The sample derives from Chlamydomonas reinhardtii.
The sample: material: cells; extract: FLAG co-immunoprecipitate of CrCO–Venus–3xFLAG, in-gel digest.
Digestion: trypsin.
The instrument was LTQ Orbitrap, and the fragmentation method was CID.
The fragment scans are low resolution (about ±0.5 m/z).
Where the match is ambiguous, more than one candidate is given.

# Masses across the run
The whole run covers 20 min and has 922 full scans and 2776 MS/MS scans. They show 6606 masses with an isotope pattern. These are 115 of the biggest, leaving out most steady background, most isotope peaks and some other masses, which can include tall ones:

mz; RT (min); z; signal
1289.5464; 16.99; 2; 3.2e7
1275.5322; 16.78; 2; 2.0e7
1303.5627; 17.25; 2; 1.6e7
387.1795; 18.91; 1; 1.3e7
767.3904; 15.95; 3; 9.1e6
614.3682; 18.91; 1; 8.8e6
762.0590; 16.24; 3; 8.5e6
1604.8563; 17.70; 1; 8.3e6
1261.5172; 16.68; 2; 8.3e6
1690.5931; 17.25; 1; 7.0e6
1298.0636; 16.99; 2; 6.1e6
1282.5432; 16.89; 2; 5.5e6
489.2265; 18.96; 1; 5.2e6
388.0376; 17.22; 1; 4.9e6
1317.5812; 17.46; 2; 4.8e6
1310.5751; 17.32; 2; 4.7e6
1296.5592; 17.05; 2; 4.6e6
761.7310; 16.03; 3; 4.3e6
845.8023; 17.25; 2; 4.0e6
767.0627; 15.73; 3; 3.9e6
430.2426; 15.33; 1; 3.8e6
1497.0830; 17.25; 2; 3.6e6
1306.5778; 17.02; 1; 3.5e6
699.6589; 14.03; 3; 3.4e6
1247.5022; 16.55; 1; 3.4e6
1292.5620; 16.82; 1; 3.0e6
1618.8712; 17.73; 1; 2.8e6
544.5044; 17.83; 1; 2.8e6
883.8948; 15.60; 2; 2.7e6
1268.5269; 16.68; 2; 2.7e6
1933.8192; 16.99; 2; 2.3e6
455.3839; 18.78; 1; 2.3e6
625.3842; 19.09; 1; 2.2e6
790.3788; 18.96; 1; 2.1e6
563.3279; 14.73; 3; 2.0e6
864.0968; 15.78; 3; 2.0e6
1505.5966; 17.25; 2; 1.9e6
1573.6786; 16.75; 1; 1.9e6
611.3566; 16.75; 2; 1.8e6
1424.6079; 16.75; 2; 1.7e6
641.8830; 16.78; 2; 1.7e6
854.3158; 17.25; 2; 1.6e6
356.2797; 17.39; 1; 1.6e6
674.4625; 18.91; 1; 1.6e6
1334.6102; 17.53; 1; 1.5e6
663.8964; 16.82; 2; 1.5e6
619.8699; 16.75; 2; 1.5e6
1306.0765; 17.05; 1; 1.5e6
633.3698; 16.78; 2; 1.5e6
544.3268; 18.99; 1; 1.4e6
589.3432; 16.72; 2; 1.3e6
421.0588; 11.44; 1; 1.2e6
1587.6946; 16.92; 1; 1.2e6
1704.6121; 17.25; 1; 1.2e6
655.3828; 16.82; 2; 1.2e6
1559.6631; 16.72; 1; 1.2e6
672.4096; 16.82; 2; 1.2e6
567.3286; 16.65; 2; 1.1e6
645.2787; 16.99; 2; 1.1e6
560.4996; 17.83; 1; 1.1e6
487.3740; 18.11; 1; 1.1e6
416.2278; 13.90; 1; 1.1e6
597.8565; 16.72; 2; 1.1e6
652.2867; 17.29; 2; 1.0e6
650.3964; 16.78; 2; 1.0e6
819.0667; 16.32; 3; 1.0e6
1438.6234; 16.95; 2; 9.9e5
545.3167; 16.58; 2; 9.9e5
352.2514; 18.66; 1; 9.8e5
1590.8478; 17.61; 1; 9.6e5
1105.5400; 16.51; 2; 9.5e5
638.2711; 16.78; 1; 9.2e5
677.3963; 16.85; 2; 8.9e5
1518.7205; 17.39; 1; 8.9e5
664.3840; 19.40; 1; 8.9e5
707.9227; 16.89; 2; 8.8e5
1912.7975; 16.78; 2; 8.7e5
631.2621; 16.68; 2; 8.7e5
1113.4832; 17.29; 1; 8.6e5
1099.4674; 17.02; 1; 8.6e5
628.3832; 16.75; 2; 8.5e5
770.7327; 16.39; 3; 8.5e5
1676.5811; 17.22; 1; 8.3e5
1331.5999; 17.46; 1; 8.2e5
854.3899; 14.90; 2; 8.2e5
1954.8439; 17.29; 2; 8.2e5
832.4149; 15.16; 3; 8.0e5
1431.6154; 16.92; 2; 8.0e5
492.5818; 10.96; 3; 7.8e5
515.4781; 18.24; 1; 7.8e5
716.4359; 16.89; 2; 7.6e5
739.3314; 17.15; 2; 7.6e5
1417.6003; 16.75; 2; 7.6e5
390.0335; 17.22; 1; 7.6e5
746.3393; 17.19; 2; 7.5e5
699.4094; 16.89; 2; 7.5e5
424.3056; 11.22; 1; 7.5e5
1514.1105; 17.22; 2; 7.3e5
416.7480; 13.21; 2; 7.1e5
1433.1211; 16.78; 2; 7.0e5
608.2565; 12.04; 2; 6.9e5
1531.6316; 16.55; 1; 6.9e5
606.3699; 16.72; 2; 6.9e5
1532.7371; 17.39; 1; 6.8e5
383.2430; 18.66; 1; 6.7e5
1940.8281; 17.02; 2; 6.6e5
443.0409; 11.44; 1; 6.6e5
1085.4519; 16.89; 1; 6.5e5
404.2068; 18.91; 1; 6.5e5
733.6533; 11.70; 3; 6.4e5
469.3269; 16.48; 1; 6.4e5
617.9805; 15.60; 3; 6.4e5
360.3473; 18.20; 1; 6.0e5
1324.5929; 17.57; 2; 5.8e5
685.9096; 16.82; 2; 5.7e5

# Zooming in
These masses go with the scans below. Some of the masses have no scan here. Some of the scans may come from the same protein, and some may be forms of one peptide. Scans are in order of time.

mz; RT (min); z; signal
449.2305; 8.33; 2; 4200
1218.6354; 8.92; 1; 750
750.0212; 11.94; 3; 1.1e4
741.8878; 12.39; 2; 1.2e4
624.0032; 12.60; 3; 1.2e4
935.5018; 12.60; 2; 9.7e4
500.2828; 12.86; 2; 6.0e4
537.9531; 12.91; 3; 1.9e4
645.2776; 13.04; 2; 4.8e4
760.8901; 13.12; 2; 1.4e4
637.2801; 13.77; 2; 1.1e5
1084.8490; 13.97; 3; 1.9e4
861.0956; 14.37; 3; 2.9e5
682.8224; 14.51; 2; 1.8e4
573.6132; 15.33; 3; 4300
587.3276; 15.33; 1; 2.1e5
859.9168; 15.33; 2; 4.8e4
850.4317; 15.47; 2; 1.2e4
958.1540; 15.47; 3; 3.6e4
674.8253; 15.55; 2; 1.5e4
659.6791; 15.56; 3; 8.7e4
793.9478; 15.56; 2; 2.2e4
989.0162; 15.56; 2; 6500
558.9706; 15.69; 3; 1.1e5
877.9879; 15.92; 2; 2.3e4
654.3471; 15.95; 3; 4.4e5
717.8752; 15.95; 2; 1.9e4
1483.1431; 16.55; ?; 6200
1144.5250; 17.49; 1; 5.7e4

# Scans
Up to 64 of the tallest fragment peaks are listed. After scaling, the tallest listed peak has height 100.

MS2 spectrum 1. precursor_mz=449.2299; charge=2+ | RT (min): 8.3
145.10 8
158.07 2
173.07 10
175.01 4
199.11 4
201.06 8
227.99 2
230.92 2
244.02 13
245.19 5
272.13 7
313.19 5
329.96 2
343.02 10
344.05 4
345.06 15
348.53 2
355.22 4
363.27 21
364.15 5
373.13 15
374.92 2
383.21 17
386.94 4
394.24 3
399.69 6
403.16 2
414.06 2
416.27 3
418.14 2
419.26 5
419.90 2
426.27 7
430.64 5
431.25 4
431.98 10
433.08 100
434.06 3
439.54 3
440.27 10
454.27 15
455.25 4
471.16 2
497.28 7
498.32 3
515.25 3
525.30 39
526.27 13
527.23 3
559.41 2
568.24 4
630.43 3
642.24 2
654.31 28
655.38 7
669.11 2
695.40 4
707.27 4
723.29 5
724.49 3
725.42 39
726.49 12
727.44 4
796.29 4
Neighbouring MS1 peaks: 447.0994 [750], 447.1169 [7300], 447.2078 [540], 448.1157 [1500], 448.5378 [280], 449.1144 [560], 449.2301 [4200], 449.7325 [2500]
Likeliest peptide: TAAEAAAHR
Certainty: 0.95
Interpreted peaks: 175.01 = y1; 383.21 = y3; 454.27 = y4; 525.30 = y5; 654.31 = y6; 725.42 = y7; 363.27 = y7^2; 796.29 = y8; 173.07 = b2; 244.02 = b3; 373.13 = b4; 515.25 = b6; 723.29 = b8; 158.07 = y1-NH3; 707.27 = y7-H2O; 355.22 = b4-H2O; 426.27 = b5-H2O; 497.28 = b6-H2O; 568.24 = b7-H2O; 145.10 = a2; 440.27 = precursor-H2O^2; 455.25 = y4 13C; 498.32 = b6-H2O 13C; 526.27 = y5 13C; 655.38 = y6 13C; 724.49 = b8 13C; 726.49 = y7 13C

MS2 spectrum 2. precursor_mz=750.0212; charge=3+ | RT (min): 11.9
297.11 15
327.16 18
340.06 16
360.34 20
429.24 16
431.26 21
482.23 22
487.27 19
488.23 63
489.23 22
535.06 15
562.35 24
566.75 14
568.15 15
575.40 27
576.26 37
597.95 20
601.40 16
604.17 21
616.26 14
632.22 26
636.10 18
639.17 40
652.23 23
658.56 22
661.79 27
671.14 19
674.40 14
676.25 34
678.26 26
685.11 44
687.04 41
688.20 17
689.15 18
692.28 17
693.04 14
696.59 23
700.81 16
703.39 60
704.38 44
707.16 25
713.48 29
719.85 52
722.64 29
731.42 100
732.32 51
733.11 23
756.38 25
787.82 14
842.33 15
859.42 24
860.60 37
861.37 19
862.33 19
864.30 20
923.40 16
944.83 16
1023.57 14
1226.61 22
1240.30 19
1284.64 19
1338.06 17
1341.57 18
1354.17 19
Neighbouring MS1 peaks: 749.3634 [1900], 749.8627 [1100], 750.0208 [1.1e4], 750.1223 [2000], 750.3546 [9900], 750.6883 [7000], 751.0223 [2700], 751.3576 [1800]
Likeliest peptide: TTEAKAEEEAAGAGASAGASGAGGAR
Certainty: 0.99
Interpreted peaks: 360.34 = y4; 431.26 = y5; 488.23 = y6; 575.40 = y7; 703.39 = y9; 859.42 = y21^2; 923.40 = y22^2; 616.26 = y22^3; 1023.57 = y24^2; 731.42 = b7; 860.60 = b8; 944.83 = b22^2; 756.38 = y10-H2O; 713.48 = b7-H2O; 489.23 = y6 13C; 732.32 = b7 13C

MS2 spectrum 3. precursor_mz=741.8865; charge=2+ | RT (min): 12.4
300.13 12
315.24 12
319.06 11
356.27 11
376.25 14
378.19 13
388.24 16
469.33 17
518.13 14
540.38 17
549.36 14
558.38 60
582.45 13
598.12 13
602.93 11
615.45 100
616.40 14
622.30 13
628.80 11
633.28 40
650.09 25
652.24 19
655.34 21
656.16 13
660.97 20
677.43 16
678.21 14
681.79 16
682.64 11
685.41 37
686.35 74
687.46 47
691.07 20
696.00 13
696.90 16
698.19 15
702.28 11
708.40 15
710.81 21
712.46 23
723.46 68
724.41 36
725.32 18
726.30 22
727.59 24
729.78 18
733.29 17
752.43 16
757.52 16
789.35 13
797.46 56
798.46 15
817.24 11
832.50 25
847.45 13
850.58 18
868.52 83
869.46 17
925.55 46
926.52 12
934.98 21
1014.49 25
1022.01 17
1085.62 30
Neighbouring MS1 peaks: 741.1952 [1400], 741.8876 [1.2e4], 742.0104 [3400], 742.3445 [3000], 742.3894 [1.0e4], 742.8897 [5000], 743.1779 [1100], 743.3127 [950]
Likeliest peptide: LAAAAAADAAAGPSGAAR
Certainty: 0.99
Interpreted peaks: 558.38 = y6; 615.45 = y7; 686.35 = y8; 757.52 = y9; 1014.49 = y12; 1085.62 = y13; 650.09 = y16^2; 685.41 = y17^2; 469.33 = b6; 540.38 = b7; 655.34 = b8; 797.46 = b10; 868.52 = b11; 925.55 = b12; 356.27 = y4-H2O; 708.40 = b9-H2O; 850.58 = b11-H2O; 616.40 = y7 13C; 798.46 = b10 13C; 869.46 = b11 13C

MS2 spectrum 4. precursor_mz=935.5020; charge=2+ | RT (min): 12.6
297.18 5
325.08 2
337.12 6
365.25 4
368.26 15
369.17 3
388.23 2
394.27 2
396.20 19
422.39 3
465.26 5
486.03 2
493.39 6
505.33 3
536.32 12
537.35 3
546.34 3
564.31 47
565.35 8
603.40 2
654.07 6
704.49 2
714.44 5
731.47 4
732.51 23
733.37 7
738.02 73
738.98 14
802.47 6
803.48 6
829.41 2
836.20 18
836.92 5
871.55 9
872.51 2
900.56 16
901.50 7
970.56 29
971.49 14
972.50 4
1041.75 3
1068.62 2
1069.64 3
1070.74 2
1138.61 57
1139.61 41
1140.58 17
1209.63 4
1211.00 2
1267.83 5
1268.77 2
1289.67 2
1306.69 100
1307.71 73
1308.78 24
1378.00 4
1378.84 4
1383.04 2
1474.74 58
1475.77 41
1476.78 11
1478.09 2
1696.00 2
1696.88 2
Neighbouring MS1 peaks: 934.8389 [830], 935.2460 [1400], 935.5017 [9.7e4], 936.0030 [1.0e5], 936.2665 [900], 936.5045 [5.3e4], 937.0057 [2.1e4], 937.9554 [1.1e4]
Likeliest peptide: GAAPVPAPAPAPAAGANTAAAR
Certainty: 0.99
Interpreted peaks: 388.23 = y4; 603.40 = y6; 731.47 = y8; 802.47 = y9; 970.56 = y11; 1138.61 = y13; 1209.63 = y14; 1306.69 = y15; 654.07 = y15^2; 1474.74 = y17; 738.02 = y17^2; 836.20 = y19^2; 871.55 = y20^2; 297.18 = b4; 396.20 = b5; 493.39 = b6; 564.31 = b7; 732.51 = b9; 829.41 = b10; 900.56 = b11; 1068.62 = b13; 1267.83 = b16; 1696.00 = b21; 1289.67 = y15-NH3; 546.34 = b7-H2O; 368.26 = a5; 465.26 = a6; 536.32 = a7; 704.49 = a9; 565.35 = b7 13C; 733.37 = b9 13C; 901.50 = b11 13C; 971.49 = y11 13C; 1268.77 = b16 13C; 1307.71 = y15 13C; 1475.77 = y17 13C; 1696.88 = b21 13C

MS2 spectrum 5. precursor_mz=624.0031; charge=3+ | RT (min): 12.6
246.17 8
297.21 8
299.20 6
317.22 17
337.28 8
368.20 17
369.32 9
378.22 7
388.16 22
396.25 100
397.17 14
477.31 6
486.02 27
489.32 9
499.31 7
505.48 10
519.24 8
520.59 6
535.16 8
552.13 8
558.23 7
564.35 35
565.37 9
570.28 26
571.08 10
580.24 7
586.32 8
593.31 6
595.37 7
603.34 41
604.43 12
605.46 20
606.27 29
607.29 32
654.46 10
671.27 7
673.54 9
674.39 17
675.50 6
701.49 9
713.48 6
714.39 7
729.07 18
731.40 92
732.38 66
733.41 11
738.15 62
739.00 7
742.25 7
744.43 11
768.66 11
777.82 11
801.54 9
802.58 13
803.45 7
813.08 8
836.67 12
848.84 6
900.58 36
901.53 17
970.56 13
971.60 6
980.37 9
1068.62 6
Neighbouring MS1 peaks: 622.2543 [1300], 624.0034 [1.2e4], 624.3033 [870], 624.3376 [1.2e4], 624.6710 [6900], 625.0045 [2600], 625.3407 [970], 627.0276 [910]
The same neutral mass as scan 4, in a different charge state and at about the same time. Shared peaks include that scan's b11, b13, y4, y6, y8, y9, y11 and y17^2.
Likeliest peptide: GAAPVPAPAPAPAAGANTAAAR
Certainty: 0.99
Interpreted peaks: 246.17 = y2; 317.22 = y3; 388.16 = y4; 489.32 = y5; 603.34 = y6; 674.39 = y7; 731.40 = y8; 802.58 = y9; 970.56 = y11; 486.02 = y11^2; 605.46 = y14^2; 738.15 = y17^2; 297.21 = b4; 396.25 = b5; 564.35 = b7; 900.58 = b11; 499.31 = b12^2; 1068.62 = b13; 813.08 = b20^2; 299.20 = y3-H2O; 586.32 = y6-NH3; 713.48 = y8-H2O; 729.07 = y17-H2O^2; 378.22 = b5-H2O; 768.66 = b19-H2O^2; 570.28 = b14^2 or y13^2; 397.17 = b5 13C; 565.37 = b7 13C; 604.43 = y6 13C; 675.50 = y7 13C; 803.45 = y9 13C; 901.53 = b11 13C; 971.60 = y11 13C

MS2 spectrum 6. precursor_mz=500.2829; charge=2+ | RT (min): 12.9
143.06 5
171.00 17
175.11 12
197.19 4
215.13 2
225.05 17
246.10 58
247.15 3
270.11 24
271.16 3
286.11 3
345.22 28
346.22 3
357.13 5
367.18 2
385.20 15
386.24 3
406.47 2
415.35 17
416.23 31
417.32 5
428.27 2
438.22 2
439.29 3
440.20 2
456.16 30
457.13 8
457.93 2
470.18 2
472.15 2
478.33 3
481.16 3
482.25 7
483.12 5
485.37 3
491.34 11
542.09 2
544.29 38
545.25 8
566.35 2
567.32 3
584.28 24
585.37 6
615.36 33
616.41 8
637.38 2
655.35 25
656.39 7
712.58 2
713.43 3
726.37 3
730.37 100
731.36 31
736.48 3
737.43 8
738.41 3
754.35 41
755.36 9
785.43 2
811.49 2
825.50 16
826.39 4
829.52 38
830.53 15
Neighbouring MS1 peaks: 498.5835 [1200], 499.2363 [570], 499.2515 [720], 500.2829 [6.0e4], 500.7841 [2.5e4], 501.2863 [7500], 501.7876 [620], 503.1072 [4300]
Likeliest peptide: GLVDAQAVAR
Certainty: 0.99
Interpreted peaks: 175.11 = y1; 246.10 = y2; 345.22 = y3; 416.23 = y4; 544.29 = y5; 615.36 = y6; 730.37 = y7; 829.52 = y8; 415.35 = y8^2; 171.00 = b2; 270.11 = b3; 385.20 = b4; 456.16 = b5; 584.28 = b6; 655.35 = b7; 754.35 = b8; 825.50 = b9; 713.43 = y7-NH3; 367.18 = b4-H2O; 438.22 = b5-H2O; 567.32 = b6-NH3; 637.38 = b7-H2O; 736.48 = b8-H2O; 737.43 = b8-NH3; 143.06 = a2; 726.37 = a8; 491.34 = precursor-H2O^2; 386.24 = b4 13C; 417.32 = y4 13C; 457.13 = b5 13C; 545.25 = y5 13C; 585.37 = b6 13C; 616.41 = y6 13C; 656.39 = b7 13C; 731.36 = y7 13C; 738.41 = b8-NH3 13C; 755.36 = b8 13C; 826.39 = b9 13C; 830.53 = y8 13C

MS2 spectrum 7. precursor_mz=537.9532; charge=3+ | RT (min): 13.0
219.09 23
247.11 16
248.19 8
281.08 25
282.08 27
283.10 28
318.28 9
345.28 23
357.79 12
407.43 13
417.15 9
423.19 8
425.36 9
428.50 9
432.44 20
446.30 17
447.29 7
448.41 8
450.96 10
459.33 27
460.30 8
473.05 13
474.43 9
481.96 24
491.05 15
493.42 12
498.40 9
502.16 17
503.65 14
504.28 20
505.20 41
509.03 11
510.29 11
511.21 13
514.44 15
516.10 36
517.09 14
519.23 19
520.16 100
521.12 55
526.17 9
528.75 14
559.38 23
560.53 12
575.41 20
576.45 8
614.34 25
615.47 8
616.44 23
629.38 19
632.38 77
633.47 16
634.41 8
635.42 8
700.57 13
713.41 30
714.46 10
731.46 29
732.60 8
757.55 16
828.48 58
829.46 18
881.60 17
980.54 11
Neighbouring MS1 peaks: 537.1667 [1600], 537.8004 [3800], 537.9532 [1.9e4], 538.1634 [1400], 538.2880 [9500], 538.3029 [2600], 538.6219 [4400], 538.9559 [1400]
Likeliest peptide: VNHTLNTTVGTELGR
Certainty: 0.99
Interpreted peaks: 345.28 = y3; 474.43 = y4; 575.41 = y5; 632.38 = y6; 731.46 = y7; 417.15 = y8^2; 505.20 = y14^3; 881.60 = b8; 980.54 = b9; 491.05 = b9^2; 519.23 = b10^2; 614.34 = y6-H2O; 576.45 = y5 13C; 615.47 = y6-H2O 13C; 633.47 = y6 13C; 732.60 = y7 13C

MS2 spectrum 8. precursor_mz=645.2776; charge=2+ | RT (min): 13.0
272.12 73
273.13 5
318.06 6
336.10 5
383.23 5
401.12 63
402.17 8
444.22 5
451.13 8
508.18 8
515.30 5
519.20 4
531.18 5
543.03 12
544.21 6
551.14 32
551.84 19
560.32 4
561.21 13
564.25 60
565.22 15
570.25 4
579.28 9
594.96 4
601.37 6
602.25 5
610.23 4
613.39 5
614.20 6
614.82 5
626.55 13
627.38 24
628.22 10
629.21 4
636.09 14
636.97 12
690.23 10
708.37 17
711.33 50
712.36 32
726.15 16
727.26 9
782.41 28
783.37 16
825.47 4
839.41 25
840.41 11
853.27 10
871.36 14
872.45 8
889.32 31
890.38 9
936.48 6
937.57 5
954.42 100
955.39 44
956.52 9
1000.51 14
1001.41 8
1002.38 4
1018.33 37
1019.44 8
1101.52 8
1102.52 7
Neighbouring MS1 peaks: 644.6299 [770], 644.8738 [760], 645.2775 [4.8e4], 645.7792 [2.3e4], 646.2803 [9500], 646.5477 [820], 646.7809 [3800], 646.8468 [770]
Likeliest peptide: TSM[Oxidation]N[Deamidated]GAFYEPR
Certainty: 0.99
Interpreted peaks: 272.12 = y2; 401.12 = y3; 564.25 = y4; 711.33 = y5; 782.41 = y6; 839.41 = y7; 954.42 = y8; 1101.52 = y9; 594.96 = y10^2; 336.10 = b3; 451.13 = b4; 508.18 = b5; 579.28 = b6; 726.15 = b7; 889.32 = b8; 1018.33 = b9; 383.23 = y3-H2O; 936.48 = y8-H2O; 318.06 = b3-H2O; 561.21 = b6-H2O; 871.36 = b8-H2O; 551.14 = y9^2 or a6; 636.09 = precursor-H2O^2; 402.17 = y3 13C; 565.22 = y4 13C; 727.26 = b7 13C; 783.37 = y6 13C; 840.41 = y7 13C; 872.45 = b8-H2O 13C; 890.38 = b8 13C; 955.39 = y8 13C; 1019.44 = b9 13C; 1102.52 = y9 13C

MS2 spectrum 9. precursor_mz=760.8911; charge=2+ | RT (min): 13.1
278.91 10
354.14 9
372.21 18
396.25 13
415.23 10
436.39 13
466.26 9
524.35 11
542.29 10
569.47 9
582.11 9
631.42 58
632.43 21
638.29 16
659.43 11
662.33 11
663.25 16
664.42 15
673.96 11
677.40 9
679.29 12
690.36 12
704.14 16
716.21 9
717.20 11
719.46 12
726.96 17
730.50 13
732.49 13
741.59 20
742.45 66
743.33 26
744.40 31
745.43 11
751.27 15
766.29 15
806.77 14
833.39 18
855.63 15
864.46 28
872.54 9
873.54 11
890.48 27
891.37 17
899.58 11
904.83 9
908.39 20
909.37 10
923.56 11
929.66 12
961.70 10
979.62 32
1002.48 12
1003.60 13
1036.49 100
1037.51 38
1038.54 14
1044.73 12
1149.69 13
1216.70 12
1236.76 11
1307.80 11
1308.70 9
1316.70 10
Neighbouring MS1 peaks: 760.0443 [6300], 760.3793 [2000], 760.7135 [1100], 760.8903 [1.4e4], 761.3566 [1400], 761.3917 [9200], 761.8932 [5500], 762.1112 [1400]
Likeliest peptide: NVASLGGYQPASAGTK
Certainty: 0.99
Interpreted peaks: 631.42 = y7; 979.62 = y10; 1036.49 = y11; 1149.69 = y12; 1236.76 = y13; 1307.80 = y14; 704.14 = y15^2; 372.21 = b4; 542.29 = b6; 890.48 = b9; 1216.70 = b13; 742.45 = y8-NH3; 354.14 = b4-H2O; 524.35 = b6-H2O; 744.40 = b8-H2O; 872.54 = b9-H2O; 873.54 = b9-NH3; 632.43 = y7 13C; 743.33 = y8-NH3 13C; 891.37 = b9 13C; 1037.51 = y11 13C; 1308.70 = y14 13C

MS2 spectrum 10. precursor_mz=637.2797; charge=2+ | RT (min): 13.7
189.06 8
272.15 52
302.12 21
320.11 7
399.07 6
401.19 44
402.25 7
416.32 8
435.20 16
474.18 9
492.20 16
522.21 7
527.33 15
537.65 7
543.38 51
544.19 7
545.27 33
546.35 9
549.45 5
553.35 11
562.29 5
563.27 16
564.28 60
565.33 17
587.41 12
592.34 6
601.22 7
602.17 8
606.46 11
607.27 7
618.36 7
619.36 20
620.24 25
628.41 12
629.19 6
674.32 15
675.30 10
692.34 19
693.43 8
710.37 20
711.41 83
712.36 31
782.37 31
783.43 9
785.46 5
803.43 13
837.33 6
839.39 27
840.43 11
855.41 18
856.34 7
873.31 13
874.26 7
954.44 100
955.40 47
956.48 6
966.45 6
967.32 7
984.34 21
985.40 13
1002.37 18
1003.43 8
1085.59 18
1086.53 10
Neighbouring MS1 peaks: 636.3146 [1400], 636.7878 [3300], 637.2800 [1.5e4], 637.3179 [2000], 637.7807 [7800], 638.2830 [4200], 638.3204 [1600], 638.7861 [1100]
Compared with scan 8, the neutral mass is about 16.00 Da lighter. The peaks in common include scan 8's y2, y3, y4, y5, y6, y7 and y8. Moved by the same mass: scan 8's b3 to 320.11, b4 to 435.20, b5 to 492.20, b6 to 563.27, b7 to 710.37.
Likeliest peptide: TSMN[Deamidated]GAFYEPR
Certainty: 0.99
Interpreted peaks: 272.15 = y2; 401.19 = y3; 564.28 = y4; 711.41 = y5; 782.37 = y6; 839.39 = y7; 954.44 = y8; 1085.59 = y9; 543.38 = y9^2; 189.06 = b2; 320.11 = b3; 435.20 = b4; 492.20 = b5; 563.27 = b6; 710.37 = b7; 873.31 = b8; 1002.37 = b9; 302.12 = b3-H2O; 474.18 = b5-H2O; 545.27 = b6-H2O; 692.34 = b7-H2O; 855.41 = b8-H2O; 984.34 = b9-H2O; 628.41 = precursor-H2O^2; 402.25 = y3 13C; 546.35 = b6-H2O 13C; 565.33 = y4 13C; 712.36 = y5 13C; 783.43 = y6 13C; 840.43 = y7 13C; 874.26 = b8 13C; 955.40 = y8 13C; 1003.43 = b9 13C; 1086.53 = y9 13C

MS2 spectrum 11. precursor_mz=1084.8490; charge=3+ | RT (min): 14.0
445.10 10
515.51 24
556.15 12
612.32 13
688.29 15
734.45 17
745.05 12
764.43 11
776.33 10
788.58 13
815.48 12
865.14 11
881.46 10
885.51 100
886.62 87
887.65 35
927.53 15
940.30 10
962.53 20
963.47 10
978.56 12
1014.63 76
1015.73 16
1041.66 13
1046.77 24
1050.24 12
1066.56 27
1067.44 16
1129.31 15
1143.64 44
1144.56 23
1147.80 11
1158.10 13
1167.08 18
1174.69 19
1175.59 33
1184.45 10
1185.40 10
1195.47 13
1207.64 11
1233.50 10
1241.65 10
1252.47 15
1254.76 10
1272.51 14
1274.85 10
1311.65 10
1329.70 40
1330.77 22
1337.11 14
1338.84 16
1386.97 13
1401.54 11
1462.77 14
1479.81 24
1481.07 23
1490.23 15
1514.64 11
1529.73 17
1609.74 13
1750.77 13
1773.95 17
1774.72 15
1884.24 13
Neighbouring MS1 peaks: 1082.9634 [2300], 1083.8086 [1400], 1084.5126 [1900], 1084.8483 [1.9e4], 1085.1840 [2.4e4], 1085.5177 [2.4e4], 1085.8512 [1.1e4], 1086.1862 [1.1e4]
Likeliest peptide: RALAASSSAGSGSAYAAEDEAGEEEPSSVAAVVR
Certainty: 0.90
Interpreted peaks: 515.51 = y5; 788.58 = y8; 885.51 = y9; 1014.63 = y10; 1143.64 = y11; 1329.70 = y13; 1529.73 = y15; 1773.95 = y17; 1147.80 = y23^2; 815.48 = b9; 1174.69 = b14; 1479.81 = b17; 962.53 = b21^2; 1184.45 = b25^2; 1233.50 = b26^2; 1490.23 = b32^2; 1066.56 = y21-H2O^2; 1462.77 = b17-NH3; 1046.77 = b23-H2O^2; 1175.59 = b25-H2O^2; 1015.73 = y10 13C; 1144.56 = y11 13C; 1330.77 = y13 13C

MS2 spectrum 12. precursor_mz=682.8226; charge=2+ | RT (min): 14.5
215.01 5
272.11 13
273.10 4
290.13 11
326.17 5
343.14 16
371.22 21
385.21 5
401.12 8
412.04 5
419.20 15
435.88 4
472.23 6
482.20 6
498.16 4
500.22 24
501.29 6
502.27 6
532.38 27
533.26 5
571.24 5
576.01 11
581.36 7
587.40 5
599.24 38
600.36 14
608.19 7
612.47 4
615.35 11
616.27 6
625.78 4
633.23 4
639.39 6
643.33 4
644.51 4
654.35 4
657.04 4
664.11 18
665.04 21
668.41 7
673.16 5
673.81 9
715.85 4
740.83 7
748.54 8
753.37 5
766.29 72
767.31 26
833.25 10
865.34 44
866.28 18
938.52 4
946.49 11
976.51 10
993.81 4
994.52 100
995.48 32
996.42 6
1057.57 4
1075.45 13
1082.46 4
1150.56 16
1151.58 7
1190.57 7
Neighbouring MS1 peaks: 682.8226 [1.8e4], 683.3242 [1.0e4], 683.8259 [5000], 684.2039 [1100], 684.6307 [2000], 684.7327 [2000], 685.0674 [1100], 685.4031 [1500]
Likeliest peptide: DVGVEVSM[Oxidation]LEDR
Certainty: 0.99
Interpreted peaks: 290.13 = y2; 419.20 = y3; 532.38 = y4; 766.29 = y6; 865.34 = y7; 994.52 = y8; 1150.56 = y10; 576.01 = y10^2; 215.01 = b2; 272.11 = b3; 371.22 = b4; 500.22 = b5; 599.24 = b6; 833.25 = b8; 946.49 = b9; 1075.45 = b10; 1190.57 = b11; 401.12 = y3-H2O; 976.51 = y8-H2O; 482.20 = b5-H2O; 581.36 = b6-H2O; 668.41 = b7-H2O; 1057.57 = b10-H2O; 343.14 = a4; 472.23 = a5; 673.81 = precursor-H2O^2; 501.29 = b5 13C; 533.26 = y4 13C; 600.36 = b6 13C; 767.31 = y6 13C; 866.28 = y7 13C; 995.48 = y8 13C; 1151.58 = y10 13C

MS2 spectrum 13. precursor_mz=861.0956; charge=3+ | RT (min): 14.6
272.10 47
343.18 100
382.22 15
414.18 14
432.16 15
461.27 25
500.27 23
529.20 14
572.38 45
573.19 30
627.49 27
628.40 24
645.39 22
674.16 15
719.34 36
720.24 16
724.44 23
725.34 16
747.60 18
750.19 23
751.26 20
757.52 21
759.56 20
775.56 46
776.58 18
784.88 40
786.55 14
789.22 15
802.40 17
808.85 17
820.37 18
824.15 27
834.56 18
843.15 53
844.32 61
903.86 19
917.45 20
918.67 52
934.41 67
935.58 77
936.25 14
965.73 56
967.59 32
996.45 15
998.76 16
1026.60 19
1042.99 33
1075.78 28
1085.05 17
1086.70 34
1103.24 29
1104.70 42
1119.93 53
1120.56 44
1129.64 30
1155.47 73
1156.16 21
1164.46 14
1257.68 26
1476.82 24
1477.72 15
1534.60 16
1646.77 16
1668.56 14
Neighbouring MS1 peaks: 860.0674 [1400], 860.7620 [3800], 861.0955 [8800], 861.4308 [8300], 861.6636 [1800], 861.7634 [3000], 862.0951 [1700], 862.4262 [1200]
Likeliest peptide: HVYVQPQLYGQYGINTM[Oxidation]GTAAPR isolated at M+1
Certainty: 0.95
Interpreted peaks: 272.10 = y2; 343.18 = y3; 414.18 = y4; 572.38 = y6; 719.34 = y7; 820.37 = y8; 934.41 = y9; 1104.70 = y11; 808.85 = y15^2; 627.49 = b5; 724.44 = b6; 965.73 = b8; 1476.82 = b12; 1646.77 = b14; 824.15 = b14^2; 1119.93 = b20^2; 1155.47 = b21^2; 802.40 = y8-H2O; 917.45 = y9-NH3; 382.22 = b3-H2O; 834.56 = b7-H2O; 720.24 = y7 13C; 1477.72 = b12 13C

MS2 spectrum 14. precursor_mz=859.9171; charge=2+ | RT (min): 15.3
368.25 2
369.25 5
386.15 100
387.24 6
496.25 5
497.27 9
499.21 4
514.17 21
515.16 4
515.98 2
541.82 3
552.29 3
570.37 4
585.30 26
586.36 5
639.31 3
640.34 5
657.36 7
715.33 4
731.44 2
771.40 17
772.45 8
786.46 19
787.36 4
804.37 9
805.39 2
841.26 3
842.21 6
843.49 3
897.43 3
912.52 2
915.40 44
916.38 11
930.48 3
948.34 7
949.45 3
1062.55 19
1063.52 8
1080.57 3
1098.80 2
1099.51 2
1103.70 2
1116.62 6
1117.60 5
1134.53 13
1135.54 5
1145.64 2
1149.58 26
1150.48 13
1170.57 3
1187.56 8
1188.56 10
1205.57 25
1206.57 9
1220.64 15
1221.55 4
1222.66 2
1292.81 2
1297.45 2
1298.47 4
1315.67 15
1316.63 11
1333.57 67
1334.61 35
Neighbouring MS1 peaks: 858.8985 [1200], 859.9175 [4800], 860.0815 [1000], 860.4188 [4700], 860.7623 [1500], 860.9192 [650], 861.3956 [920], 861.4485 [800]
Likeliest peptide: GIEQAASFGSWAQPGGR
Certainty: 0.99
Interpreted peaks: 386.15 = y4; 514.17 = y5; 585.30 = y6; 771.40 = y7; 915.40 = y9; 1062.55 = y10; 1149.58 = y11; 1220.64 = y12; 499.21 = b5; 570.37 = b6; 657.36 = b7; 804.37 = b8; 948.34 = b10; 1134.53 = b11; 1205.57 = b12; 1333.57 = b13; 368.25 = y4-H2O; 369.25 = y4-NH3; 496.25 = y5-H2O; 497.27 = y5-NH3; 897.43 = y9-H2O; 552.29 = b6-H2O; 639.31 = b7-H2O; 640.34 = b7-NH3; 786.46 = b8-H2O; 843.49 = b9-H2O; 930.48 = b10-H2O; 1116.62 = b11-H2O; 1187.56 = b12-H2O; 1188.56 = b12-NH3; 1315.67 = b13-H2O; 387.24 = y4 13C; 515.16 = y5 13C; 586.36 = y6 13C; 772.45 = y7 13C; 805.39 = b8 13C; 916.38 = y9 13C; 949.45 = b10 13C; 1063.52 = y10 13C; 1135.54 = b11 13C; 1150.48 = y11 13C; 1206.57 = b12 13C; 1221.55 = y12 13C; 1316.63 = b13-H2O 13C; 1334.61 = b13 13C

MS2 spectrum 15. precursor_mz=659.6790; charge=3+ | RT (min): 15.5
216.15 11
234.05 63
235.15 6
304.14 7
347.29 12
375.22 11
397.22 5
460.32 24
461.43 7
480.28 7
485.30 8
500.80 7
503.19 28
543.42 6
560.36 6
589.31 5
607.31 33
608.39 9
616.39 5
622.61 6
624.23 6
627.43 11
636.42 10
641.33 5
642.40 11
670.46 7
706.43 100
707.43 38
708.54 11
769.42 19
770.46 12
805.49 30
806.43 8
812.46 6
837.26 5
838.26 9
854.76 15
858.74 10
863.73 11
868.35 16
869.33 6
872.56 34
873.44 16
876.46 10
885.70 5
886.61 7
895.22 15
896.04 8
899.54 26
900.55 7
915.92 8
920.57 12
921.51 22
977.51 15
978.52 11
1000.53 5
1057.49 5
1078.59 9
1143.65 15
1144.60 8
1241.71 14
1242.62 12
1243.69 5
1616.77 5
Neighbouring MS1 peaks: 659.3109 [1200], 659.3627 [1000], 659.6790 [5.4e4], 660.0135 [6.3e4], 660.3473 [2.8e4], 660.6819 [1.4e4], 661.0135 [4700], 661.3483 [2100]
Likeliest peptide: STDAKPGLETGDVVM[Oxidation]LLSK
Certainty: 0.99
Interpreted peaks: 234.05 = y2; 347.29 = y3; 460.32 = y4; 607.31 = y5; 706.43 = y6; 805.49 = y7; 920.57 = y8; 977.51 = y9; 1078.59 = y10; 895.22 = y17^2; 304.14 = b3; 375.22 = b4; 503.19 = b5; 899.54 = b9; 1000.53 = b10; 500.80 = b10^2; 1057.49 = b11; 636.42 = b13^2; 872.56 = b17^2; 915.92 = b18^2; 216.15 = y2-H2O; 589.31 = y5-H2O; 480.28 = y9-H2O^2; 485.30 = b5-H2O; 627.43 = b13-H2O^2; 863.73 = b17-H2O^2; 461.43 = y4 13C; 608.39 = y5 13C; 707.43 = y6 13C; 806.43 = y7 13C; 900.55 = b9 13C; 978.52 = y9 13C

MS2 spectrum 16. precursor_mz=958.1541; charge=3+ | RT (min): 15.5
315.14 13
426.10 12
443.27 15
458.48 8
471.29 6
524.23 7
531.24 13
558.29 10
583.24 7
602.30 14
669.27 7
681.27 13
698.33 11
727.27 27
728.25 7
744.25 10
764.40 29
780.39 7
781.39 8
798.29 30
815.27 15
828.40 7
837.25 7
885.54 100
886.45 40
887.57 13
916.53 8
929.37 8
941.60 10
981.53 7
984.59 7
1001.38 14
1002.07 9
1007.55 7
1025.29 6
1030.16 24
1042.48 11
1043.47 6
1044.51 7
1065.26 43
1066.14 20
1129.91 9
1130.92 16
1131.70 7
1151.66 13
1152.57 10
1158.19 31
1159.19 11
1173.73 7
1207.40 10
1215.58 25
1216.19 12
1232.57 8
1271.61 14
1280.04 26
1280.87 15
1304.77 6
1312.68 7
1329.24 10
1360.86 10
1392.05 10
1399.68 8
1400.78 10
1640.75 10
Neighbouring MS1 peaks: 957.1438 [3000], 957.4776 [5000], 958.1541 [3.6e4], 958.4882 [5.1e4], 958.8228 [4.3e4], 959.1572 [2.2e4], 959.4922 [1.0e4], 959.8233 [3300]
Likeliest peptide: TNVQDGEAGGITQQIGATFVPADAVEKR
Certainty: 0.99
Interpreted peaks: 531.24 = y4; 602.30 = y5; 885.54 = y8; 984.59 = y9; 1232.57 = y11; 1360.86 = y13; 1001.38 = y19^2; 1065.26 = y21^2; 1129.91 = y22^2; 1158.19 = y23^2; 1280.04 = y25^2; 1329.24 = y26^2; 315.14 = b3; 443.27 = b4; 558.29 = b5; 744.25 = b7; 815.27 = b8; 929.37 = b10; 1042.48 = b11; 1271.61 = b13; 1399.68 = b14; 1640.75 = b17; 426.10 = b4-NH3; 727.27 = b7-NH3; 798.29 = b8-NH3; 1025.29 = b11-NH3; 1215.58 = y24^2 or y11-NH3; 728.25 = b7-NH3 13C; 886.45 = y8 13C; 1043.47 = b11 13C

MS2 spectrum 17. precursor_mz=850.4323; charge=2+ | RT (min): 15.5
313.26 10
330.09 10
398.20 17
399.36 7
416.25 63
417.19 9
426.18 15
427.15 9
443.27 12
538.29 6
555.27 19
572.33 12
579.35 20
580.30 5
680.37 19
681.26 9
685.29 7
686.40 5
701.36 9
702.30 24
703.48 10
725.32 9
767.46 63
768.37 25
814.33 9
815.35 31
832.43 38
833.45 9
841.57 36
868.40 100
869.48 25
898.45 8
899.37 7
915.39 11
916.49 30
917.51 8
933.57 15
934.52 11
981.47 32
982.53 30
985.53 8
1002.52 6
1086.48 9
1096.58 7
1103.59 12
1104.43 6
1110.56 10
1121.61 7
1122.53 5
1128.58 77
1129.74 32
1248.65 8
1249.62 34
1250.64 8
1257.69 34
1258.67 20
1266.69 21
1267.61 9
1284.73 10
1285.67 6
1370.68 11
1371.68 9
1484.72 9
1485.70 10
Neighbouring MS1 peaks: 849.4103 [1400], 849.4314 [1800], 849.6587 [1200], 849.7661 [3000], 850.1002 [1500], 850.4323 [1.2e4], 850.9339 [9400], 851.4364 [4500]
Likeliest peptide: QSNLEFLTSTYPTAK
Certainty: 0.99
Interpreted peaks: 416.25 = y4; 579.35 = y5; 680.37 = y6; 767.46 = y7; 868.40 = y8; 981.47 = y9; 1128.58 = y10; 1257.69 = y11; 1370.68 = y12; 1484.72 = y13; 330.09 = b3; 443.27 = b4; 572.33 = b5; 832.43 = b7; 933.57 = b8; 1121.61 = b10; 1284.73 = b11; 398.20 = y4-H2O; 1110.56 = y10-H2O; 313.26 = b3-NH3; 426.18 = b4-NH3; 555.27 = b5-NH3; 701.36 = b6-H2O; 702.30 = b6-NH3; 814.33 = b7-H2O; 915.39 = b8-H2O; 916.49 = b8-NH3; 1002.52 = b9-H2O; 1103.59 = b10-H2O; 1266.69 = b11-H2O; 841.57 = precursor-H2O^2; 417.19 = y4 13C; 580.30 = y5 13C; 681.26 = y6 13C; 703.48 = b6-NH3 13C; 768.37 = y7 13C; 833.45 = b7 13C; 869.48 = y8 13C; 917.51 = b8-NH3 13C; 934.52 = b8 13C; 1122.53 = b10 13C; 1129.74 = y10 13C; 1258.67 = y11 13C; 1285.67 = b11 13C; 1371.68 = y12 13C

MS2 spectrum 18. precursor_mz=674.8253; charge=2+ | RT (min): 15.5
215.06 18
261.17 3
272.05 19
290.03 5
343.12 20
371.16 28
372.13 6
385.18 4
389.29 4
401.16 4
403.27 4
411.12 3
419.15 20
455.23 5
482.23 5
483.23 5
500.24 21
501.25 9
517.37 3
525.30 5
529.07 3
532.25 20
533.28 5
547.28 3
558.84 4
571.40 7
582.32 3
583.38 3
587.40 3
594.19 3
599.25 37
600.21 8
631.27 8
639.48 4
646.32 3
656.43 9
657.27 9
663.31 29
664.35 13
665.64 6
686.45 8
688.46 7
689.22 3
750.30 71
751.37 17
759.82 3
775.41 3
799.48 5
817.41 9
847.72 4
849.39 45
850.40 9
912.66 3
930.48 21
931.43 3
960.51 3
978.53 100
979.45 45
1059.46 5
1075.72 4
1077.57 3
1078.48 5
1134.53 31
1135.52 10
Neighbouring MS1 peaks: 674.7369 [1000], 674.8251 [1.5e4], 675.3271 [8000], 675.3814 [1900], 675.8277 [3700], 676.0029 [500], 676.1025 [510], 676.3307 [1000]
Against scan 12, the neutral mass is about 15.99 Da lighter. Shared peaks include scan 12's b2, b3, b4, b5, b6, y2, y3 and y4. Moved by the same mass: that scan's b8 to 817.41, b9 to 930.48, y6 to 750.30, y7 to 849.39, y8 to 978.53.
Likeliest peptide: DVGVEVSMLEDR
Certainty: 0.99
Interpreted peaks: 290.03 = y2; 419.15 = y3; 532.25 = y4; 663.31 = y5; 750.30 = y6; 849.39 = y7; 978.53 = y8; 1077.57 = y9; 1134.53 = y10; 215.06 = b2; 272.05 = b3; 371.16 = b4; 500.24 = b5; 599.25 = b6; 686.45 = b7; 817.41 = b8; 930.48 = b9; 401.16 = y3-H2O; 646.32 = y5-NH3; 960.51 = y8-H2O; 482.23 = b5-H2O; 799.48 = b8-H2O; 343.12 = a4; 372.13 = b4 13C; 501.25 = b5 13C; 533.28 = y4 13C; 600.21 = b6 13C; 664.35 = y5 13C; 751.37 = y6 13C; 850.40 = y7 13C; 931.43 = b9 13C; 979.45 = y8 13C; 1135.52 = y10 13C

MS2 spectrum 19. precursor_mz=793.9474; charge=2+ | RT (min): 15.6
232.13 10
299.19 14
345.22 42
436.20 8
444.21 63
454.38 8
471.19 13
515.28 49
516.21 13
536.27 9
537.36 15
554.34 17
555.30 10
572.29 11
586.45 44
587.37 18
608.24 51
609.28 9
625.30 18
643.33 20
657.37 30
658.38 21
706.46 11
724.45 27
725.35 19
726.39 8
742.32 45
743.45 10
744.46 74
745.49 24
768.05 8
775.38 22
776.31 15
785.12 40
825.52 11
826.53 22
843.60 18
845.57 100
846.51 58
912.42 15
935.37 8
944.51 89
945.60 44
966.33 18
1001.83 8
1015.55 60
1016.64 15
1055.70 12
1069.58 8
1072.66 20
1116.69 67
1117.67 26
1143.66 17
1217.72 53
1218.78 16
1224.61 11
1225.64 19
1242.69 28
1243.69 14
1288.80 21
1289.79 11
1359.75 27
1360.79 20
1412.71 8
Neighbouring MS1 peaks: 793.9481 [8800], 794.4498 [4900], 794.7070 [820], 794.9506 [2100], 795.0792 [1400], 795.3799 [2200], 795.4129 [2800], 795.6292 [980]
Likeliest peptide: QVAATTAVTSAAAVLGR
Certainty: 0.99
Interpreted peaks: 232.13 = y2; 345.22 = y3; 444.21 = y4; 515.28 = y5; 586.45 = y6; 657.37 = y7; 744.46 = y8; 845.57 = y9; 944.51 = y10; 1015.55 = y11; 1116.69 = y12; 1217.72 = y13; 1288.80 = y14; 1359.75 = y15; 299.19 = b3; 471.19 = b5; 572.29 = b6; 643.33 = b7; 742.32 = b8; 843.60 = b9; 1072.66 = b12; 1143.66 = b13; 1242.69 = b14; 1412.71 = b16; 554.34 = b6-H2O; 625.30 = b7-H2O; 724.45 = b8-H2O; 825.52 = b9-H2O; 826.53 = b9-NH3; 912.42 = b10-H2O; 1224.61 = b14-H2O; 1225.64 = b14-NH3; 785.12 = precursor-H2O^2; 516.21 = y5 13C; 587.37 = y6 13C; 743.45 = b8 13C; 745.49 = y8 13C; 846.51 = y9 13C; 945.60 = y10 13C; 1016.64 = y11 13C; 1117.67 = y12 13C; 1218.78 = y13 13C; 1243.69 = b14 13C; 1289.79 = y14 13C; 1360.79 = y15 13C

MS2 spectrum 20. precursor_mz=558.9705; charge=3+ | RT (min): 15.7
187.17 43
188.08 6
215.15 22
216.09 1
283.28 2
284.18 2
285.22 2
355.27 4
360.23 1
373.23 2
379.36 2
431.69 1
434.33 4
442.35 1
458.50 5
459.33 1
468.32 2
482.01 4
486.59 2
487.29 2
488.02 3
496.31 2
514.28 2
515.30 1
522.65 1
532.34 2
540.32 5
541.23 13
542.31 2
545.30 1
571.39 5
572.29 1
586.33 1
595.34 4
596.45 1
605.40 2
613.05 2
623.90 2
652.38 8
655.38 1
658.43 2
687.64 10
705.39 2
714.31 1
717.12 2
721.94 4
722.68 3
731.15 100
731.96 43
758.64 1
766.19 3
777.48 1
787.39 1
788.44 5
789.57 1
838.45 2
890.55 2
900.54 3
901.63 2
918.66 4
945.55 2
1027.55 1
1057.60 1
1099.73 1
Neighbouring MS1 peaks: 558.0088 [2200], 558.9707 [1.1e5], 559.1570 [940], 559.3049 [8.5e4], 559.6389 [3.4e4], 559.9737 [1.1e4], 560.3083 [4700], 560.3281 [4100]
Likeliest peptide: TLSALFREWHSVTK
Certainty: 0.98
Interpreted peaks: 434.33 = y4; 571.39 = y5; 595.34 = y9^2; 687.64 = y11^2; 731.15 = y12^2; 215.15 = b2; 373.23 = b4; 918.66 = b8; 284.18 = b3-H2O; 355.27 = b4-H2O; 468.32 = b5-H2O; 900.54 = b8-H2O; 705.39 = b12-H2O^2; 187.17 = a2; 605.40 = a6; 572.29 = y5 13C; 901.63 = b8-H2O 13C

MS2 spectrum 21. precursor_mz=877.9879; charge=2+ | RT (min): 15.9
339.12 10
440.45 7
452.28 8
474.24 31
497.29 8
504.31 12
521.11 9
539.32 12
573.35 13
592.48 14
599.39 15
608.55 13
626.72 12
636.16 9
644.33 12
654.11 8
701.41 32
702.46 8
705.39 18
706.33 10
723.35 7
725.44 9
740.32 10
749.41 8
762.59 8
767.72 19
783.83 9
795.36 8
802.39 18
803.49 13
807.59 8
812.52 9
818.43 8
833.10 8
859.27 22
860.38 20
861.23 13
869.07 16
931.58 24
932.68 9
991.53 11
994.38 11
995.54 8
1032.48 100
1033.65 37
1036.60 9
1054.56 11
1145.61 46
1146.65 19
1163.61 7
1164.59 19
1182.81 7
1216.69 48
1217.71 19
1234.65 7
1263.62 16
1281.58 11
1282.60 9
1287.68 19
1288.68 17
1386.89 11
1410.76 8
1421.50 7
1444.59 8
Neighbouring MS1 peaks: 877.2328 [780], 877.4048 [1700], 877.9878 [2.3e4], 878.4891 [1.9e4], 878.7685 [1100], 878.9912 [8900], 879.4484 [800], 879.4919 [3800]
Likeliest peptide: IGTPVAAITETGAVELGR
Certainty: 0.99
Interpreted peaks: 474.24 = y4; 573.35 = y5; 644.33 = y6; 701.41 = y7; 802.39 = y8; 931.58 = y9; 1032.48 = y10; 1145.61 = y11; 1216.69 = y12; 1287.68 = y13; 1386.89 = y14; 539.32 = b6; 723.35 = b8; 1054.56 = b11; 1182.81 = b13; 1281.58 = b14; 1410.76 = b15; 705.39 = b8-H2O; 1036.60 = b11-H2O; 1164.59 = b13-H2O; 1263.62 = b14-H2O; 440.45 = a5; 869.07 = precursor-H2O^2; 702.46 = y7 13C; 706.33 = b8-H2O 13C; 932.68 = y9 13C; 1033.65 = y10 13C; 1146.65 = y11 13C; 1217.71 = y12 13C; 1282.60 = b14 13C; 1288.68 = y13 13C

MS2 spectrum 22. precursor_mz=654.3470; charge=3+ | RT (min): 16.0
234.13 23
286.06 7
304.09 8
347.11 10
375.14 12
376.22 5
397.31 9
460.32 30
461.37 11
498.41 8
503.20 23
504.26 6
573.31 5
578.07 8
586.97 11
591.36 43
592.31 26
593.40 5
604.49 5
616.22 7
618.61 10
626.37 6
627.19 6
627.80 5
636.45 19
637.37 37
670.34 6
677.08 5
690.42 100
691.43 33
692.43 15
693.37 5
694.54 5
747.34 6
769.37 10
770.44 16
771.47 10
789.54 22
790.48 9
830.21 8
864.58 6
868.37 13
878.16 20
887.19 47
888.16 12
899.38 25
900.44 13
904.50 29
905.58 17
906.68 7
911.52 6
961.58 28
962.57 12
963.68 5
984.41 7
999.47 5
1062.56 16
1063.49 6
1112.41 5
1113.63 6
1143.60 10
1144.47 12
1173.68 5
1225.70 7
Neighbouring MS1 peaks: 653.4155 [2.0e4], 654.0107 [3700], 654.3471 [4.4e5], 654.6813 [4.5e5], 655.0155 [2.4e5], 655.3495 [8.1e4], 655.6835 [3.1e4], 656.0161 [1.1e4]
Against scan 15, the neutral mass is about 16.00 Da lighter. The peaks in common include that scan's b3, b4, b5, b9, b13^2, y2 and y4. Moved by the same mass, divided by the ion's charge: scan 15's b17^2 to 864.58, y5 to 591.36, y6 to 690.42, y7 to 789.54, y8 to 904.50.
Likeliest peptide: STDAKPGLETGDVVMLLSK
Certainty: 0.99
Interpreted peaks: 234.13 = y2; 460.32 = y4; 591.36 = y5; 690.42 = y6; 789.54 = y7; 904.50 = y8; 961.58 = y9; 1062.56 = y10; 887.19 = y17^2; 304.09 = b3; 375.14 = b4; 503.20 = b5; 770.44 = b8; 899.38 = b9; 586.97 = b12^2; 636.45 = b13^2; 864.58 = b17^2; 573.31 = y5-H2O; 1173.68 = y11-H2O; 878.16 = y17-H2O^2; 286.06 = b3-H2O; 347.11 = a4 or y3; 461.37 = y4 13C; 504.26 = b5 13C; 691.43 = y6 13C; 790.48 = y7 13C; 900.44 = b9 13C; 905.58 = y8 13C; 962.57 = y9 13C; 1063.49 = y10 13C

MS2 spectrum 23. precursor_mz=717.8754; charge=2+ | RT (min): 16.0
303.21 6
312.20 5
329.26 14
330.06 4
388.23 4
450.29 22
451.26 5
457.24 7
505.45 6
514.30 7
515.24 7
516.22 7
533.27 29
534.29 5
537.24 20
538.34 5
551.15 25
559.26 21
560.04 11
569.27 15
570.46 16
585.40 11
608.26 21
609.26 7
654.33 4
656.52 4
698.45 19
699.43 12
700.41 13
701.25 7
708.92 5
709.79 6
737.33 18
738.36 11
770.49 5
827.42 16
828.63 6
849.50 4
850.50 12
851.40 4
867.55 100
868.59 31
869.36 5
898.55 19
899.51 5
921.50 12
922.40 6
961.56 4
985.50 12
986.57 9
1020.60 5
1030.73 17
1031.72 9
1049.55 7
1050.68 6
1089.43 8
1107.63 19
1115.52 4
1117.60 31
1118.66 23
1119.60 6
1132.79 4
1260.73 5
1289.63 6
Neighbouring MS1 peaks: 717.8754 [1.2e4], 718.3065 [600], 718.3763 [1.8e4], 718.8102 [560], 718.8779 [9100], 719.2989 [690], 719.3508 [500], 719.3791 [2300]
Likeliest peptide: GFLPVALEASM[Oxidation]QR
Certainty: 0.99
Interpreted peaks: 303.21 = y2; 450.29 = y3; 537.24 = y4; 608.26 = y5; 737.33 = y6; 850.50 = y7; 921.50 = y8; 1020.60 = y9; 1117.60 = y10; 559.26 = y10^2; 514.30 = b5; 585.40 = b6; 698.45 = b7; 827.42 = b8; 898.55 = b9; 985.50 = b10; 1260.73 = b12; 708.92 = precursor-H2O^2; 451.26 = y3 13C; 538.34 = y4 13C; 609.26 = y5 13C; 738.36 = y6 13C; 851.40 = y7 13C; 899.51 = b9 13C; 922.40 = y8 13C; 986.57 = b10 13C; 1118.66 = y10 13C

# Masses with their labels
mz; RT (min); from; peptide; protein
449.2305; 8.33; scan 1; TAAEAAAHR; Sfi1 spindle body domain-containing protein (A0A2K3DTQ9)
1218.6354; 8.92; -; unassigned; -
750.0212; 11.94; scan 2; TTEAKAEEEAAGAGASAGASGAGGAR; SAP domain-containing protein (A0A0M5MUP5)
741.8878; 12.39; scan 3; LAAAAAADAAAGPSGAAR; Uncharacterized protein (A0A2K3DXM4)
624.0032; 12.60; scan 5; GAAPVPAPAPAPAAGANTAAAR; Sfi1 spindle body domain-containing protein (A0A2K3DTQ9)
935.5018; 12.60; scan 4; GAAPVPAPAPAPAAGANTAAAR; Sfi1 spindle body domain-containing protein (A0A2K3DTQ9)
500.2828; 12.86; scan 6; GLVDAQAVAR; Sfi1 spindle body domain-containing protein (A0A2K3DTQ9)
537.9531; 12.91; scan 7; VNHTLNTTVGTELGR; rpoC2
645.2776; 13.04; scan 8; TSM[Oxidation]N[Deamidated]GAFYEPR; Sfi1 spindle body domain-containing protein (A0A2K3DTQ9)
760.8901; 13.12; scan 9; NVASLGGYQPASAGTK; rpoC2
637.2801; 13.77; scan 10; TSMN[Deamidated]GAFYEPR; Sfi1 spindle body domain-containing protein (A0A2K3DTQ9)
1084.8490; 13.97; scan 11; RALAASSSAGSGSAYAAEDEAGEEEPSSVAAVVR; SAP domain-containing protein (A0A0M5MUP5)
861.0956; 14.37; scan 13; HVYVQPQLYGQYGINTM[Oxidation]GTAAPR isolated at M+1; Sfi1 spindle body domain-containing protein (A0A2K3DTQ9)
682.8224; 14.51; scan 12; DVGVEVSM[Oxidation]LEDR; Sfi1 spindle body domain-containing protein (A0A2K3DTQ9)
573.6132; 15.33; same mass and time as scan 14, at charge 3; GIEQAASFGSWAQPGGR; Sfi1 spindle body domain-containing protein (A0A2K3DTQ9)
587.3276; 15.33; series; probably a PEG-type polymer or detergent, one of a series with steps of C2H4O; -
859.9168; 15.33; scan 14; GIEQAASFGSWAQPGGR; Sfi1 spindle body domain-containing protein (A0A2K3DTQ9)
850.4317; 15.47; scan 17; QSNLEFLTSTYPTAK; Uncharacterized 341.7 kDa protein in psbD-psbC intergenic region (Q32065)
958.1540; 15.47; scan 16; TNVQDGEAGGITQQIGATFVPADAVEKR; Eukaryotic translation initiation factor 5B (A0A2K3E0D8)
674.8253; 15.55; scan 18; DVGVEVSMLEDR; Sfi1 spindle body domain-containing protein (A0A2K3DTQ9)
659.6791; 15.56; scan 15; STDAKPGLETGDVVM[Oxidation]LLSK; Sfi1 spindle body domain-containing protein (A0A2K3DTQ9)
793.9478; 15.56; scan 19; QVAATTAVTSAAAVLGR; Sfi1 spindle body domain-containing protein (A0A2K3DTQ9)
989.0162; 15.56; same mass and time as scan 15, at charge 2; STDAKPGLETGDVVM[Oxidation]LLSK; Sfi1 spindle body domain-containing protein (A0A2K3DTQ9)
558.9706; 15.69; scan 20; TLSALFREWHSVTK; Sfi1 spindle body domain-containing protein (A0A2K3DTQ9)
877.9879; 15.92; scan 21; IGTPVAAITETGAVELGR; Eukaryotic translation initiation factor 5B (A0A2K3E0D8)
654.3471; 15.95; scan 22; STDAKPGLETGDVVMLLSK; Sfi1 spindle body domain-containing protein (A0A2K3DTQ9)
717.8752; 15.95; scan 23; GFLPVALEASM[Oxidation]QR; Sfi1 spindle body domain-containing protein (A0A2K3DTQ9)
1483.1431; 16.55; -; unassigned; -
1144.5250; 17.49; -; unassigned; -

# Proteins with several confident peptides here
- Scans 1, 4, 5, 6, 8, 10, 12, 13, 14, 15, 18, 19, 20, 22 and 23: 11 peptides of Sfi1 spindle body domain-containing protein (CHLRE_04g215800v5, A0A2K3DTQ9). These scans cover residues 187-197, 202-220, 881-894, 1228-1239, 1491-1499, 1529-1541, 1626-1635, 1960-1982, 2088-2104 and 2149-2187 of its 2365 residues.
- Scans 2 and 11: 2 peptides of SAP domain-containing protein (CHLRE_15g635650v5, A0A0M5MUP5). These scans cover residues 1955-1988 and 2422-2447 of its 2794 residues.
- Scans 7 and 9: 2 peptides of DNA-directed RNA polymerase subunit beta'' (rpoC2, A0A218N8D9). These scans cover residues 1479-1494 and 2750-2764 of its 3120 residues.
- Scans 16 and 21: 2 peptides of Eukaryotic translation initiation factor 5B (CHLRE_02g078100v5, A0A2K3E0D8). These scans cover residues 1087-1114 and 1558-1575 of its 1659 residues.